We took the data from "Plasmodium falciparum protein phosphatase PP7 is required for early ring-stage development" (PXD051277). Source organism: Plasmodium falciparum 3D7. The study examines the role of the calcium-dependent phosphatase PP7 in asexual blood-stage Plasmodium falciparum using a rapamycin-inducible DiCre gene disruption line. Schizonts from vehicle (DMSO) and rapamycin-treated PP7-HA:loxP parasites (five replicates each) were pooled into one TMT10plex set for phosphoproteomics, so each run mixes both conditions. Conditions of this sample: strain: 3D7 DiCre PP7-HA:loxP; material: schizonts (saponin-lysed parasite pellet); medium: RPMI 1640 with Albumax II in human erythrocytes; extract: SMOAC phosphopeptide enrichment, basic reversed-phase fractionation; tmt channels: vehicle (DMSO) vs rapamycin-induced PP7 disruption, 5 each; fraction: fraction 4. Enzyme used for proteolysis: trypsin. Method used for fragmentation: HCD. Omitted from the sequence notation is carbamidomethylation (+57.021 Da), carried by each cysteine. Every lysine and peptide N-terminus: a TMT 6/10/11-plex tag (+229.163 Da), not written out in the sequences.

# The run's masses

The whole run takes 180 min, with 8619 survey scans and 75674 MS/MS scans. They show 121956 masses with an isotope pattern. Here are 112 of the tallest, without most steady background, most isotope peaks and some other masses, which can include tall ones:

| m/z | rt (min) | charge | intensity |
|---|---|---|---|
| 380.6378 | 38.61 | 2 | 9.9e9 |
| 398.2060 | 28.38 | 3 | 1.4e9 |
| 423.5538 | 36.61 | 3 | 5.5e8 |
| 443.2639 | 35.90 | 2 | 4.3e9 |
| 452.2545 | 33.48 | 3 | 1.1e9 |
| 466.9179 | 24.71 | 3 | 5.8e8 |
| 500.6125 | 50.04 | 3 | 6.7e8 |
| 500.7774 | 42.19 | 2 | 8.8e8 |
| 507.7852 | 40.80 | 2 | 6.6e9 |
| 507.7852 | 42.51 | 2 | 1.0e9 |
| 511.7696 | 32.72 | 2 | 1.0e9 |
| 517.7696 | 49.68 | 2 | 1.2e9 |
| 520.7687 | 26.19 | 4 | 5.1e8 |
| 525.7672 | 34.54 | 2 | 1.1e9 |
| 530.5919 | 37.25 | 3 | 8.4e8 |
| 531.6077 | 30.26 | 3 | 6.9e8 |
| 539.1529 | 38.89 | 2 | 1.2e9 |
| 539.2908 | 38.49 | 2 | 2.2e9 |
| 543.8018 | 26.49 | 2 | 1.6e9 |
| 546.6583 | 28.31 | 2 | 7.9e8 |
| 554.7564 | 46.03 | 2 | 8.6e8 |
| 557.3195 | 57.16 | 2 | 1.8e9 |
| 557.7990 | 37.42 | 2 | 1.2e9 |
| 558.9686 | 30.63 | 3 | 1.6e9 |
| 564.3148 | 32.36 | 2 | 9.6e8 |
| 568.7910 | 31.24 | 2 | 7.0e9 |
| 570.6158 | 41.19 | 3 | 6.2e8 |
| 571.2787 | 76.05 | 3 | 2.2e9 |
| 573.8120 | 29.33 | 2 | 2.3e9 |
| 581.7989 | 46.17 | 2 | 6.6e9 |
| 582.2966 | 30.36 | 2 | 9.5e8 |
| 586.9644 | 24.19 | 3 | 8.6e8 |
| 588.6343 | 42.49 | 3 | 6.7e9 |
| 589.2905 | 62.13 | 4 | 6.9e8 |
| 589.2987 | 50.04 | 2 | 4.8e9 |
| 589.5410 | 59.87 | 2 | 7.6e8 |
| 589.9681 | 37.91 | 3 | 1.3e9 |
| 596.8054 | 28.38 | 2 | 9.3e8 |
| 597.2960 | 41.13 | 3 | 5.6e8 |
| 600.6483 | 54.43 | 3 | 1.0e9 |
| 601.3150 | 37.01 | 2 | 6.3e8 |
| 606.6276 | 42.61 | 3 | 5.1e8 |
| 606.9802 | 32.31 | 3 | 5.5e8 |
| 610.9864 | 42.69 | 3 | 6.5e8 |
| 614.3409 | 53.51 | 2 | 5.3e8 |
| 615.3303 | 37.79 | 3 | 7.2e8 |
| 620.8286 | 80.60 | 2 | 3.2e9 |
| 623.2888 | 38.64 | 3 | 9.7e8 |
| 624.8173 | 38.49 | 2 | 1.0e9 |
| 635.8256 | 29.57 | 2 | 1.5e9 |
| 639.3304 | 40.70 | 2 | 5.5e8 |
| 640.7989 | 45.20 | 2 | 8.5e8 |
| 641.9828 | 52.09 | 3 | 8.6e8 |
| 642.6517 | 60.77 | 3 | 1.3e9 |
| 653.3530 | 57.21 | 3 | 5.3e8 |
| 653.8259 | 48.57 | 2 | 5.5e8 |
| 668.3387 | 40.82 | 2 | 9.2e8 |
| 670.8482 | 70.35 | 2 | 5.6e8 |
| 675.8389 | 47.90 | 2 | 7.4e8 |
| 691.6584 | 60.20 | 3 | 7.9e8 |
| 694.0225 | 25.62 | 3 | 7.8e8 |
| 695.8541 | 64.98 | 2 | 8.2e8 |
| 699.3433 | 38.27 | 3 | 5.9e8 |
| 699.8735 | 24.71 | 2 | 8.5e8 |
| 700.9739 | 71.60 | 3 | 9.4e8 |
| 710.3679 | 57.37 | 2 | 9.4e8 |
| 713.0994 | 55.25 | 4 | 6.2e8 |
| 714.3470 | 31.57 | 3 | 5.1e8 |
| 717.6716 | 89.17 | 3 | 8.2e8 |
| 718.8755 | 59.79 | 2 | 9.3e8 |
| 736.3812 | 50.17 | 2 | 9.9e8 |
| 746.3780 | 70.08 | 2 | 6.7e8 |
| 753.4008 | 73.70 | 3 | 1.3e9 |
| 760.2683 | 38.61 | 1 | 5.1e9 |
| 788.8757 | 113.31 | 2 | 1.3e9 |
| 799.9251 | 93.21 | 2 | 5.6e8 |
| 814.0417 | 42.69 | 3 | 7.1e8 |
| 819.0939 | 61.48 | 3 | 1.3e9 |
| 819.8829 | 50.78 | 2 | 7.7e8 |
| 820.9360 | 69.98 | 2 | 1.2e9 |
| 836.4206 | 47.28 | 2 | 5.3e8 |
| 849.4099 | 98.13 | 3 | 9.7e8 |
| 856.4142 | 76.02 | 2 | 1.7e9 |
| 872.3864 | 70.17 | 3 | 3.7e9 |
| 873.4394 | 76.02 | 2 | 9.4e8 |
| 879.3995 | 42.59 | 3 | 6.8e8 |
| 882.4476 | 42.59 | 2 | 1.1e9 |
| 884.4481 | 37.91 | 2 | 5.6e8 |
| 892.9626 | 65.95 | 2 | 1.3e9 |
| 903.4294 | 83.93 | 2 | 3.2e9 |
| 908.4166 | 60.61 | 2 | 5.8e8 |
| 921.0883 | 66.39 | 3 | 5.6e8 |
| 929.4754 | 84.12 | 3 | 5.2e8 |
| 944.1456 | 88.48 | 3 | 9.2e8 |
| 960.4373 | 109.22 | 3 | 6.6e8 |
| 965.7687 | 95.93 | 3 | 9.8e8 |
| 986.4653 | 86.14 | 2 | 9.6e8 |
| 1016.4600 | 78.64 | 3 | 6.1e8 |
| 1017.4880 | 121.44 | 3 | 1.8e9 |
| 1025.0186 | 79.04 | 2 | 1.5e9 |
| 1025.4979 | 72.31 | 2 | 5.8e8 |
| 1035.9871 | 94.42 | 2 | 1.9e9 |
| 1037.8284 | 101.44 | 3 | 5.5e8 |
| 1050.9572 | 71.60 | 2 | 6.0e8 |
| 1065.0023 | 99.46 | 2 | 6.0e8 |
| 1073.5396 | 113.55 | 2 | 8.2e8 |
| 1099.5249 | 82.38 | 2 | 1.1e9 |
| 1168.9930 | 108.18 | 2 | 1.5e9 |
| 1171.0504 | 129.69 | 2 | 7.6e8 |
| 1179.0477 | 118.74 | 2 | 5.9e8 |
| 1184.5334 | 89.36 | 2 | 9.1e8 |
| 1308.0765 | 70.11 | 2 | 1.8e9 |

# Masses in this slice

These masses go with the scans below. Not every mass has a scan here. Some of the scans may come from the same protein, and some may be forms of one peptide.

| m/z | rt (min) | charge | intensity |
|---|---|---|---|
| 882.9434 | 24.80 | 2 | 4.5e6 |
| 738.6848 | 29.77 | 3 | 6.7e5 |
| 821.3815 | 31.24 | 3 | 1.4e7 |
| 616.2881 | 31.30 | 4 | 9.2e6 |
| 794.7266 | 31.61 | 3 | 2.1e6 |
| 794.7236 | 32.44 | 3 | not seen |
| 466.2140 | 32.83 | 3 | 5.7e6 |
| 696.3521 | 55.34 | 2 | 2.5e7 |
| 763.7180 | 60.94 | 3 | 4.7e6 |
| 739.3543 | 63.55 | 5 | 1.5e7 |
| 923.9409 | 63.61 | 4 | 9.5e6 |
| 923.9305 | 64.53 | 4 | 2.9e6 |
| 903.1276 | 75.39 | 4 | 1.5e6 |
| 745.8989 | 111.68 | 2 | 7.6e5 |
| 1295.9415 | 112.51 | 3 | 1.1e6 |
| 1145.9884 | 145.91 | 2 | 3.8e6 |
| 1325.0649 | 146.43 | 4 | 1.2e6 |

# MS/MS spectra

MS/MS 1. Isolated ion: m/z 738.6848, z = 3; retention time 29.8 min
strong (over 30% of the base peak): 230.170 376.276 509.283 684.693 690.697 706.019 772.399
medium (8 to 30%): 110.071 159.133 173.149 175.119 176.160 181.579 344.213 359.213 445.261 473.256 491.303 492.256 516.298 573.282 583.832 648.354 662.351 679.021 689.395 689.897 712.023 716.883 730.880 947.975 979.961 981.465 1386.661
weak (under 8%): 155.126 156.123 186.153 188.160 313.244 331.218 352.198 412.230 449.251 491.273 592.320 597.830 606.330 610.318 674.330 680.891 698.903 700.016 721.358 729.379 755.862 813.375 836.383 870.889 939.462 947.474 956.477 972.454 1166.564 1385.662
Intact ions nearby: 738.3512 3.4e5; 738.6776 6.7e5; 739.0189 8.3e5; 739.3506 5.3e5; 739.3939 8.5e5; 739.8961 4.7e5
Match: ENNSKYEHT[+79.9663]PPGM[+15.9949]R
Estimated probability: 0.98
From: carnosine N-methyltransferase (PF3D7_0309300, O77329)
Assigned peaks: 175.119 (y1 +R), 573.282 (y5), 359.213 (b1 +E), 473.256 (b2 +N), 674.330 (b4 +NS), 516.298 (b5++ +K), 597.830 (b6++ +Y), 662.351 (b7++ +E), 730.880 (b8++ +H), 181.579 (y3-NH3++), 412.230 (y4-CH4SO), 509.283 (y5-CH4SO), 772.399 (b9-H3PO4++), 331.218 (a1), 445.261 (a2), 110.071 (imm. H), 230.170 (cleaved tag)

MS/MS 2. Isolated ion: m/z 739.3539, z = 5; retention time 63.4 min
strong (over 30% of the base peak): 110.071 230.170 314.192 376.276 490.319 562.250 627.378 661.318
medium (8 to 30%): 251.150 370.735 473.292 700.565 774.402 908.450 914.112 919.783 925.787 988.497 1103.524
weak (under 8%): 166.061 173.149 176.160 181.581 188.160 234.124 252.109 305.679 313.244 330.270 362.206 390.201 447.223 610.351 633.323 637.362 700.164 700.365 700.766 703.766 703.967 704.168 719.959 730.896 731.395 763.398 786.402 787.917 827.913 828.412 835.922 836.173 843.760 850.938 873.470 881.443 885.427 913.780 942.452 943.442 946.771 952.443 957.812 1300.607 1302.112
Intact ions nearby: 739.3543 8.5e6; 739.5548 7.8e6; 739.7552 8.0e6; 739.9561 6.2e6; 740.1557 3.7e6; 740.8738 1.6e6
Match: CGDVIVDDKNGS[+79.9663]DKDS[+79.9663]GNNDIHNK
Estimated probability: 0.99
From: carnosine N-methyltransferase (PF3D7_0309300, O77329)
Assigned peaks: 376.276 (y1 +K), 490.319 (y2 +N), 627.378 (y3 +H), 314.192 (y3++), 370.735 (y4++ +I), 390.201 (b1 +C), 447.223 (b2 +G), 562.250 (b3 +D), 661.318 (b4 +V), 774.402 (b5 +I), 873.470 (b6 +V), 988.497 (b7 +D), 1103.524 (b8 +D), 730.896 (b9++ +K), 787.917 (b10++ +N), 473.292 (y2-NH3), 610.351 (y3-NH3), 305.679 (y3-NH3++), 881.443 (y11-H2O++), 850.938 (b12-H3PO4++), 908.450 (b13-H3PO4++), 362.206 (a1), 633.323 (a4), 251.150 (internal IH), 252.109 (internal HN), 110.071 (imm. H), 230.170 (cleaved tag), 731.395 (b9++ M+1)

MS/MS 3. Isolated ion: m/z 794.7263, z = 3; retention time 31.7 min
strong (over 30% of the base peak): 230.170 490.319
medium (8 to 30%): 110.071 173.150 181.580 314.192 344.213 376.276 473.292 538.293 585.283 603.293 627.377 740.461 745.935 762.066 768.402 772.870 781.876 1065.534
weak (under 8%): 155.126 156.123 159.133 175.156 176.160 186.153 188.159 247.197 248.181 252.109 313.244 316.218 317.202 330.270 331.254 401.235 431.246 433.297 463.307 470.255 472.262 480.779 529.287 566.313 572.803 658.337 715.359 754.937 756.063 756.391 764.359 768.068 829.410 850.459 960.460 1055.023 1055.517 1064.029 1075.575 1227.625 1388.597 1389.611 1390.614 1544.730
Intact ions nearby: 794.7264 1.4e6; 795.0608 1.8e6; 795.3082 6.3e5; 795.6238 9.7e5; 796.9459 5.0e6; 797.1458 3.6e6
Against scan 2, this peptide measures about 1310.58 Da lighter. Shared peaks include scan 2's y1, y2, y3 and y3++.
Match: NGSDKDS[+79.9663]GNNDIHNK
Estimated probability: 0.60
Not ruled out: NGS[+79.9663]DKDSGNNDIHNK 0.40
The site of the modification is ambiguous.
From: carnosine N-methyltransferase (PF3D7_0309300, O77329)
Assigned peaks, taking the likeliest candidate: 376.276 (y1 +K), 490.319 (y2 +N), 627.377 (y3 +H), 314.192 (y3++), 740.461 (y4 +I), 344.213 (b1 +N), 401.235 (b2 +G), 603.293 (b4 +SD), 480.779 (b5++ +K), 1075.575 (b6 +D), 538.293 (b6++), 473.292 (y2-NH3), 470.255 (b3-H2O), 585.283 (b4-H2O), 472.262 (b5-NH3++), 529.287 (b6-H2O++), 572.803 (b7-H3PO4++), 658.337 (b9-H3PO4++), 715.359 (b10-H3PO4++), 1544.730 (b11-H3PO4), 772.870 (b11-H3PO4++), 829.410 (b12-H3PO4++), 316.218 (a1), 762.066 (p-H3PO4+++), 252.109 (internal HN), 110.071 (imm. H), 230.170 (cleaved tag)

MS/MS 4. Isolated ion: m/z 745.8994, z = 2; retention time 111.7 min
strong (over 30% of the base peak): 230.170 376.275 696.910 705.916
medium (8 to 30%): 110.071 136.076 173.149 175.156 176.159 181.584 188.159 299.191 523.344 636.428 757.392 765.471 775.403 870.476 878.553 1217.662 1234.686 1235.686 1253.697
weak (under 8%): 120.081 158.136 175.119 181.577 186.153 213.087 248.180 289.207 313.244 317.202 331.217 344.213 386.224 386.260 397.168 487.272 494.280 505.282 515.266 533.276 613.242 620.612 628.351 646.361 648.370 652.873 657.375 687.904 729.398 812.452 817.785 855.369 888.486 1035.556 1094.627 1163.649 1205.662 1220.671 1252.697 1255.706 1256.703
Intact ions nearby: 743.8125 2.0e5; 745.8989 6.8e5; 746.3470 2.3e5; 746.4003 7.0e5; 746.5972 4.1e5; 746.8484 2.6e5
Match: S[+79.9663]SELELFK
Estimated probability: 0.98
From: Uncharacterized protein (PF3D7_1002900, Q8IK07)
Assigned peaks: 376.275 (y1 +K), 523.344 (y2 +F), 636.428 (y3 +L), 765.471 (y4 +E), 878.553 (y5 +L), 1094.627 (y7 +SE), 397.168 (b1 +S[+79.9663]), 613.242 (b3 +SE), 855.369 (b5 +LE), 386.224 (b2-H3PO4), 515.266 (b3-H3PO4), 628.351 (b4-H3PO4), 757.392 (b5-H3PO4), 870.476 (b6-H3PO4), 696.910 (p-H3PO4++), 120.081 (imm. F), 230.170 (cleaved tag)

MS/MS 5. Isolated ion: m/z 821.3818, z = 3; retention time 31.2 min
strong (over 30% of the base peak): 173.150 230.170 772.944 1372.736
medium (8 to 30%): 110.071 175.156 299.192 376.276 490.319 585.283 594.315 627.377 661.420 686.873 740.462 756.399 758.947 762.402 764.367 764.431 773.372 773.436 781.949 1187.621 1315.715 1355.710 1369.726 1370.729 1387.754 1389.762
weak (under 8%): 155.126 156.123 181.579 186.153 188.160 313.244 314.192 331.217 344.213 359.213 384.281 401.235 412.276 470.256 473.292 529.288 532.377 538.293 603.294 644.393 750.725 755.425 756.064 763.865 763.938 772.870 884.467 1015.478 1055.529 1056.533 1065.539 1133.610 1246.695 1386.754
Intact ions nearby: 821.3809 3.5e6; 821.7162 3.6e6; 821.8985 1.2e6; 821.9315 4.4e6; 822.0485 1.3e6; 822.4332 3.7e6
Relative to scan 2, the neutral mass is about 1230.61 Da lighter. Shared peaks include that scan's y1, y2, y3 and y3++.
Match: NGS[+79.9663]DKDS[+79.9663]GNNDIHNK
Estimated probability: 0.99
From: carnosine N-methyltransferase (PF3D7_0309300, O77329)
Assigned peaks: 376.276 (y1 +K), 490.319 (y2 +N), 627.377 (y3 +H), 314.192 (y3++), 740.462 (y4 +I), 344.213 (b1 +N), 401.235 (b2 +G), 473.292 (y2-NH3), 470.256 (b3-H3PO4), 585.283 (b4-H3PO4), 529.288 (b6-H3PO4++), 110.071 (imm. H), 230.170 (cleaved tag)

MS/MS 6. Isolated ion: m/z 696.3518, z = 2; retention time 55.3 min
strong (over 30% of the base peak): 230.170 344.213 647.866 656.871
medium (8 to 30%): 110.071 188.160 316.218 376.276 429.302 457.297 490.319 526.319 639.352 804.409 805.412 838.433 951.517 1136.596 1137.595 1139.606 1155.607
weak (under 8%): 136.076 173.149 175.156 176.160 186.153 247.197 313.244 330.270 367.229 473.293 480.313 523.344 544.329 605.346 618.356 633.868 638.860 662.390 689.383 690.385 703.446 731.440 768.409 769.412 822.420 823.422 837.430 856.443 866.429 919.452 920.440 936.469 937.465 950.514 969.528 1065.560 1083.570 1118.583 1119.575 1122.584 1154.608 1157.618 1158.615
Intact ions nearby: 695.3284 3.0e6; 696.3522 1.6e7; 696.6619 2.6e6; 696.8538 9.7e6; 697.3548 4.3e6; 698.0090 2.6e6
Match: NLS[+79.9663]YDNK
Estimated probability: 0.50
Not ruled out: NIS[+79.9663]YDNK 0.50
Mass alone cannot separate the I and L versions.
From: carnosine N-methyltransferase (PF3D7_0309300, O77329)
Assigned peaks, taking the likeliest candidate: 376.276 (y1 +K), 490.319 (y2 +N), 605.346 (y3 +D), 768.409 (y4 +Y), 344.213 (b1 +N), 457.297 (b2 +L), 473.293 (y2-NH3), 837.430 (y5-H3PO4), 950.514 (y6-H3PO4), 526.319 (b3-H3PO4), 689.383 (b4-H3PO4), 804.409 (b5-H3PO4), 316.218 (a1), 429.302 (a2), 136.076 (imm. Y), 230.170 (cleaved tag)

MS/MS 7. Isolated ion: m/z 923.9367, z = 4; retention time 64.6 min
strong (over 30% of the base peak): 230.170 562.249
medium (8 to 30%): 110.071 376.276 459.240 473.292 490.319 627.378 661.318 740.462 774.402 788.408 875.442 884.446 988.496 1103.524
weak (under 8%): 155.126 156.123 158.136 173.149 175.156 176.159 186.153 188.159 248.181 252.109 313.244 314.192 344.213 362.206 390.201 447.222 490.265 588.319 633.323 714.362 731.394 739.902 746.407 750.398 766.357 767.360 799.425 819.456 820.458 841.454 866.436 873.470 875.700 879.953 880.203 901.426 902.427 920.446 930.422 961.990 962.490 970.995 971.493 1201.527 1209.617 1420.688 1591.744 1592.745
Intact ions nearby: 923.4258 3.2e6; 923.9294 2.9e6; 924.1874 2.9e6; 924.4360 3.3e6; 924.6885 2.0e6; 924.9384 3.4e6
The same neutral mass as scan 2, at another charge. Recurring here: scan 2's b5, b6, b7, b8, y1, y2, y3 and y3++.
Match: CGDVIVDDKNGS[+79.9663]DKDS[+79.9663]GNNDIHNK
Estimated probability: 0.99
From: carnosine N-methyltransferase (PF3D7_0309300, O77329)
Assigned peaks: 376.276 (y1 +K), 490.319 (y2 +N), 627.378 (y3 +H), 314.192 (y3++), 740.462 (y4 +I), 902.427 (y17+++), 390.201 (b1 +C), 447.222 (b2 +G), 562.249 (b3 +D), 661.318 (b4 +V), 774.402 (b5 +I), 873.470 (b6 +V), 988.496 (b7 +D), 1103.524 (b8 +D), 473.292 (y2-NH3), 1209.617 (y9-H3PO4), 841.454 (y11-H3PO4++), 362.206 (a1), 633.323 (a4), 746.407 (a5), 252.109 (internal HN), 588.319 (internal DDK), 110.071 (imm. H), 230.170 (cleaved tag)

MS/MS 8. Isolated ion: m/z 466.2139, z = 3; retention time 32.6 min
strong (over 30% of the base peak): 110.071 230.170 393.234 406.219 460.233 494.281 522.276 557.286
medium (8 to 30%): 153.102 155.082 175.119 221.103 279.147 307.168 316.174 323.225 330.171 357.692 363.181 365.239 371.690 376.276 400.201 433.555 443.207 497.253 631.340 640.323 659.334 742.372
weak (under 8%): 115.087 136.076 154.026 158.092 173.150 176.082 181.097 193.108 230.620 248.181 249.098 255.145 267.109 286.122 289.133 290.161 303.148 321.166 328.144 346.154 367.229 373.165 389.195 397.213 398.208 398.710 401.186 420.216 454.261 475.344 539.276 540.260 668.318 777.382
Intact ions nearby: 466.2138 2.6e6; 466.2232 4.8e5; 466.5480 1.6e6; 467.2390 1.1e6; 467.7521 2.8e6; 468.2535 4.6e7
Match: YEHT[+79.9663]PPGMR
Estimated probability: 0.99
From: carnosine N-methyltransferase (PF3D7_0309300, O77329)
Assigned peaks: 175.119 (y1 +R), 363.181 (y3 +GM), 460.233 (y4 +P), 230.620 (y4++), 557.286 (y5 +P), 279.147 (y5++), 393.234 (b1 +Y), 522.276 (b2 +E), 659.334 (b3 +H), 330.171 (b3++), 158.092 (y1-NH3), 289.133 (y2-NH3), 346.154 (y3-NH3), 443.207 (y4-NH3), 540.260 (y5-NH3), 640.323 (y6-H3PO4), 777.382 (y7-H3PO4), 389.195 (y7-H3PO4++), 321.166 (b3-H2O++), 742.372 (b4-H3PO4), 371.690 (b4-H3PO4++), 420.216 (b5-H3PO4++), 497.253 (b7-H3PO4++), 365.239 (a1), 494.281 (a2), 631.340 (a3), 433.555 (p-H3PO4+++), 155.082 (internal PG), 249.098 (internal EH-H2O), 267.109 (internal EH), 286.122 (internal PGM), 110.071 (imm. H), 136.076 (imm. Y), 230.170 (cleaved tag)

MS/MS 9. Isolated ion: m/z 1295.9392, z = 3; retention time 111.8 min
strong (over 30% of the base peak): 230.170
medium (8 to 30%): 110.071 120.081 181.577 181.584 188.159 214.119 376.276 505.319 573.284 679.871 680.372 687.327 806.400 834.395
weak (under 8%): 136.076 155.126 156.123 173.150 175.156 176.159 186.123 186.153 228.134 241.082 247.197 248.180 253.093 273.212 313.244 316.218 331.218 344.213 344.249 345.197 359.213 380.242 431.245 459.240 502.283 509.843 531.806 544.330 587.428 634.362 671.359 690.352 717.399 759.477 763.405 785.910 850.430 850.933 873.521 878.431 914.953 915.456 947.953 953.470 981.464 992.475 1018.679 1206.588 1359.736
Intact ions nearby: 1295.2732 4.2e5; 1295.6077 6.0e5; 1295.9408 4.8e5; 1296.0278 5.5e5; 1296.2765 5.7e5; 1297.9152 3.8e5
Match: no peptide assigned

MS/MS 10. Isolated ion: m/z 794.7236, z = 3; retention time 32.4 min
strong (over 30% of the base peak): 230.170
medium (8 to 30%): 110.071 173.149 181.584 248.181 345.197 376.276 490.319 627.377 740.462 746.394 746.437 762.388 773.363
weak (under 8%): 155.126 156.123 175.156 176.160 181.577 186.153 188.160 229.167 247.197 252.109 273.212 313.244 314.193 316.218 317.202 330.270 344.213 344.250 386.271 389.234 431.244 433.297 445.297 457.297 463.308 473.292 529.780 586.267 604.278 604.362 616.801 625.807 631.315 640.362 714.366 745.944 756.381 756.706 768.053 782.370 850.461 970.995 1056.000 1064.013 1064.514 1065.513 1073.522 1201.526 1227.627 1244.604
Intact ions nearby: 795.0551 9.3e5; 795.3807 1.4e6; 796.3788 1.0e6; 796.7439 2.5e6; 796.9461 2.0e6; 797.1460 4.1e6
Compared with scan 5, this peptide measures about 79.97 Da lighter. The peaks in common include that scan's b1, y1, y2, y3, y3++ and y4.
Match: NGS[+79.9663]DKDSGNNDIHNK
Estimated probability: 0.90
Not ruled out: NGSDKDS[+79.9663]GNNDIHNK 0.05
The site of the modification is ambiguous.
From: carnosine N-methyltransferase (PF3D7_0309300, O77329)
Assigned peaks, taking the likeliest candidate: 376.276 (y1 +K), 490.319 (y2 +N), 627.377 (y3 +H), 314.193 (y3++), 740.462 (y4 +I), 1227.627 (y9), 850.461 (y11++ +KD), 344.213 (b1 +N), 473.292 (y2-NH3), 970.995 (y14-H3PO4++), 316.218 (a1), 110.071 (imm. H), 230.170 (cleaved tag)

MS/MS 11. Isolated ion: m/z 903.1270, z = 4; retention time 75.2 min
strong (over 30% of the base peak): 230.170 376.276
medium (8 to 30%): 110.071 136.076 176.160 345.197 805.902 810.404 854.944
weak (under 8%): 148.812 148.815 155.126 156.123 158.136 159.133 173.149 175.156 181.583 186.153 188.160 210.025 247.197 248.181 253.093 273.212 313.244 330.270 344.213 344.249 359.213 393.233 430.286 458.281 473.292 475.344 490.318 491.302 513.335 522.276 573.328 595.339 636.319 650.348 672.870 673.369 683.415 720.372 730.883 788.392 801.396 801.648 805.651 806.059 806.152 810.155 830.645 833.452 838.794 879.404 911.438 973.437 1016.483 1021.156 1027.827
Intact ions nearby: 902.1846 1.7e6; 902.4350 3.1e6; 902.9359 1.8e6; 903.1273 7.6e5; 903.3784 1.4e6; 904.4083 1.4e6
Match: DIHNKYDDNMDS[+79.9663]S[+79.9663]DKS[+79.9663]S[+79.9663]CNK
Estimated probability: 0.55
Not ruled out: DIHNKY[+79.9663]DDNMDS[+79.9663]SDKS[+79.9663]S[+79.9663]CNK 0.05; DIHNKY[+79.9663]DDNMDSS[+79.9663]DKS[+79.9663]S[+79.9663]CNK 0.05; DIHNKY[+79.9663]DDNMDS[+79.9663]S[+79.9663]DKSS[+79.9663]CNK 0.05; another sequence or form 0.30
The site of the modification is ambiguous.
From: carnosine N-methyltransferase (PF3D7_0309300, O77329), if the peptide is right
Assigned peaks, taking the likeliest candidate: 376.276 (y1 +K), 490.318 (y2 +N), 650.348 (y3 +C), 345.197 (b1 +D), 458.281 (b2 +I), 595.339 (b3 +H), 672.870 (b7++), 473.292 (y2-NH3), 430.286 (a2), 110.071 (imm. H), 136.076 (imm. Y), 230.170 (cleaved tag)

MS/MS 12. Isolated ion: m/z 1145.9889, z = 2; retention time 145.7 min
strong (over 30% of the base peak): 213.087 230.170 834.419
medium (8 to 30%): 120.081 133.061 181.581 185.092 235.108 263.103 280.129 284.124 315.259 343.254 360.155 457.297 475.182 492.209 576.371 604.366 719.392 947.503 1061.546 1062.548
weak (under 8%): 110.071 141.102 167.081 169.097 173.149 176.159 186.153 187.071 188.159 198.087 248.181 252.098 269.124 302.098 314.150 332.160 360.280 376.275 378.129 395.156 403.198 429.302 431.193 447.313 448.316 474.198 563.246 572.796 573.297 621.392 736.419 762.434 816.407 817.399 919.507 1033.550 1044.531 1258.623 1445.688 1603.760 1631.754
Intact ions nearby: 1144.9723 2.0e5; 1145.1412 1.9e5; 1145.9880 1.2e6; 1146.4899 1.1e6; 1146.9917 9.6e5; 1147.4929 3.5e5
Match: LNFDDLNT[+79.9663]NADGEAPDFN
Estimated probability: 0.99
From: Rab GDP dissociation inhibitor (PF3D7_1242800, Q8I501)
Assigned peaks: 133.061 (y1 +N), 280.129 (y2 +F), 395.156 (y3 +D), 492.209 (y4 +P), 563.246 (y5 +A), 343.254 (b1 +L), 457.297 (b2 +N), 604.366 (b3 +F), 719.392 (b4 +D), 834.419 (b5 +D), 947.503 (b6 +L), 1061.546 (b7 +N), 263.103 (y2-NH3), 378.129 (y3-NH3), 474.198 (y4-H2O), 475.182 (y4-NH3), 816.407 (b5-H2O), 817.399 (b5-NH3), 1258.623 (b9-H3PO4), 315.259 (a1), 429.302 (a2), 576.371 (a3), 919.507 (a6), 1033.550 (a7), 141.102 (internal AP-CO), 169.097 (internal AP), 185.092 (internal PD-CO), 187.071 (internal AD), 213.087 (internal PD), 284.124 (internal APD), 302.098 (internal DGE), 360.155 (internal PDF), 431.193 (internal APDF), 120.081 (imm. F), 230.170 (cleaved tag), 1062.548 (b7 M+1)

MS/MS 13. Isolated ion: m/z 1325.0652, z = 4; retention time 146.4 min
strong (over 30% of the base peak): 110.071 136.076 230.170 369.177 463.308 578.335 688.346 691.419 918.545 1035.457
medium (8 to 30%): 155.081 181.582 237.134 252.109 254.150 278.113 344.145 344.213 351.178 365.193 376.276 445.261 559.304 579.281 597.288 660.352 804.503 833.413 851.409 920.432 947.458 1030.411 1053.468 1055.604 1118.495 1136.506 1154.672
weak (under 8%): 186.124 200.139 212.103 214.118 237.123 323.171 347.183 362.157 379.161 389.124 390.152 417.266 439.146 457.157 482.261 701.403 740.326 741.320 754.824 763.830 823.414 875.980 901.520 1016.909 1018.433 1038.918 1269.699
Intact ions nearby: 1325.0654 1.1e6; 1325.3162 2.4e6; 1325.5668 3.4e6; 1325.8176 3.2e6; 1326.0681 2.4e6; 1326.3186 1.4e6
Match: NTNEYS[+79.9663]DTS[+79.9663]S[+79.9663]NHYCNNIEEDTYNVVNPGVDLDVHNIIDSK
Estimated probability: 0.10
Not ruled out: NTNEYSDT[+79.9663]S[+79.9663]S[+79.9663]NHYCNNIEEDTYNVVNPGVDLDVHNIIDSK 0.05; NTNEYSDTS[+79.9663]S[+79.9663]NHYCNNIEEDT[+79.9663]YNVVNPGVDLDVHNIIDSK 0.05; NTNEYS[+79.9663]DTS[+79.9663]SNHYCNNIEEDT[+79.9663]YNVVNPGVDLDVHNIIDSK 0.05; another sequence or form 0.75
The site of the modification is ambiguous.
From: carnosine N-methyltransferase (PF3D7_0309300, O77329), if the peptide is right
Assigned peaks, taking the likeliest candidate: 376.276 (y1 +K), 463.308 (y2 +S), 578.335 (y3 +D), 691.419 (y4 +I), 804.503 (y5 +I), 918.545 (y6 +N), 1055.604 (y7 +H), 1154.672 (y8 +V), 1269.699 (y9 +D), 875.980 (y14++), 344.213 (b1 +N), 445.261 (b2 +T), 559.304 (b3 +N), 688.346 (b4 +E), 851.409 (b5 +Y), 901.520 (y6-NH3), 920.432 (b6-H3PO4), 1035.457 (b7-H3PO4), 1136.506 (b8-H3PO4), 417.266 (a2), 660.352 (a4), 823.414 (a5), 155.081 (internal PG), 186.124 (internal NV-CO), 212.103 (internal NP), 214.118 (internal NV), 237.134 (internal VH), 252.109 (internal NH), 254.150 (internal PGV), 278.113 (internal YN), 344.145 (internal DLD), 351.178 (internal VHN), 365.193 (internal HNI), 369.177 (internal PGVD), 379.161 (internal TYN), 389.124 (internal CNN), 482.261 (internal PGVDL), 597.288 (internal PGVDLD), 110.071 (imm. H), 136.076 (imm. Y), 230.170 (cleaved tag)

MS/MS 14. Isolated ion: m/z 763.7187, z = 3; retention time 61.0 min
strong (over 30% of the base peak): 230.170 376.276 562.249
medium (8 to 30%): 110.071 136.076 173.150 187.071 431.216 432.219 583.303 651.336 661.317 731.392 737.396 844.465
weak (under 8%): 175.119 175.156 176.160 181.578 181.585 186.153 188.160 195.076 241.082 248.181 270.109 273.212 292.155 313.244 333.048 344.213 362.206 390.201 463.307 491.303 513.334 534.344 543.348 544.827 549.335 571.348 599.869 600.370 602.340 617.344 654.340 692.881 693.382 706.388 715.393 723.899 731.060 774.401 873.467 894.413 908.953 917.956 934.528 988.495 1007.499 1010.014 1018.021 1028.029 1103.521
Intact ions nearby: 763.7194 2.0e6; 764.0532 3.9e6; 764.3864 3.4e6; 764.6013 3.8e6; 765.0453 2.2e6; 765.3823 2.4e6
Relative to scan 7, this peptide measures about 1403.58 Da lighter. Shared peaks include that scan's b1, b3, b4, b5, b6, b7, b8 and y1.
Match: CGDVIVDDKNGS[+79.9663]DK
Estimated probability: 0.99
From: carnosine N-methyltransferase (PF3D7_0309300, O77329)
Assigned peaks: 376.276 (y1 +K), 491.303 (y2 +D), 390.201 (b1 +C), 562.249 (b3 +GD), 661.317 (b4 +V), 774.401 (b5 +I), 873.467 (b6 +V), 988.495 (b7 +D), 1103.521 (b8 +D), 617.344 (y4-H3PO4), 731.392 (y5-H3PO4), 544.827 (y6-H3PO4++), 602.340 (y7-H3PO4++), 362.206 (a1), 731.060 (p-H3PO4+++), 230.170 (cleaved tag)

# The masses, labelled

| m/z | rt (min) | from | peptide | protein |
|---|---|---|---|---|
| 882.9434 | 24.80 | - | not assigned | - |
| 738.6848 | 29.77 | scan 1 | ENNSKYEHT[+79.9663]PPGM[+15.9949]R | carnosine N-methyltransferase (O77329) |
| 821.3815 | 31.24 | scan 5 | NGS[+79.9663]DKDS[+79.9663]GNNDIHNK | carnosine N-methyltransferase (O77329) |
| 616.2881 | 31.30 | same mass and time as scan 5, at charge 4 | NGS[+79.9663]DKDS[+79.9663]GNNDIHNK | carnosine N-methyltransferase (O77329) |
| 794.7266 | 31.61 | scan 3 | NGSDKDS[+79.9663]GNNDIHNK (site uncertain) | carnosine N-methyltransferase (O77329) |
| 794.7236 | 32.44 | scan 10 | NGS[+79.9663]DKDSGNNDIHNK (site uncertain) | carnosine N-methyltransferase (O77329) |
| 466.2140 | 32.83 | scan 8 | YEHT[+79.9663]PPGMR | carnosine N-methyltransferase (O77329) |
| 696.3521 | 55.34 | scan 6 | NLS[+79.9663]YDNK (I or L uncertain) | carnosine N-methyltransferase (O77329) |
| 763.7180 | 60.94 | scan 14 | CGDVIVDDKNGS[+79.9663]DK | carnosine N-methyltransferase (O77329) |
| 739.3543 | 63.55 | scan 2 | CGDVIVDDKNGS[+79.9663]DKDS[+79.9663]GNNDIHNK | carnosine N-methyltransferase (O77329) |
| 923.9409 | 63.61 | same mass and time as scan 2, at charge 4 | CGDVIVDDKNGS[+79.9663]DKDS[+79.9663]GNNDIHNK | carnosine N-methyltransferase (O77329) |
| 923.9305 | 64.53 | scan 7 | CGDVIVDDKNGS[+79.9663]DKDS[+79.9663]GNNDIHNK | carnosine N-methyltransferase (O77329) |
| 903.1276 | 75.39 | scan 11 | DIHNKYDDNMDS[+79.9663]S[+79.9663]DKS[+79.9663]S[+79.9663]CNK (uncertain) | carnosine N-methyltransferase (O77329), if the peptide is right |
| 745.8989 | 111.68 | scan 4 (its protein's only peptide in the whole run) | S[+79.9663]SELELFK | Uncharacterized protein (Q8IK07) (rests on one peptide) |
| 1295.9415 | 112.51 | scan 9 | not assigned | - |
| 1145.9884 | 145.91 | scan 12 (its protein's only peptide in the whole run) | LNFDDLNT[+79.9663]NADGEAPDFN | Rab GDP dissociation inhibitor (Q8I501) (rests on one peptide) |
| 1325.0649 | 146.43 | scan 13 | NTNEYS[+79.9663]DTS[+79.9663]S[+79.9663]NHYCNNIEEDTYNVVNPGVDLDVHNIIDSK (only a guess) | carnosine N-methyltransferase (O77329), if the peptide is right |

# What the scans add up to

- Scans 1, 2, 3, 5, 6, 7, 8, 10 and 14: 6 peptides of carnosine N-methyltransferase (PF3D7_0309300, O77329). These scans cover residues 20-26, 312-335 and 668-681 of its 955 residues. Scans 11 and 13 may belong here too.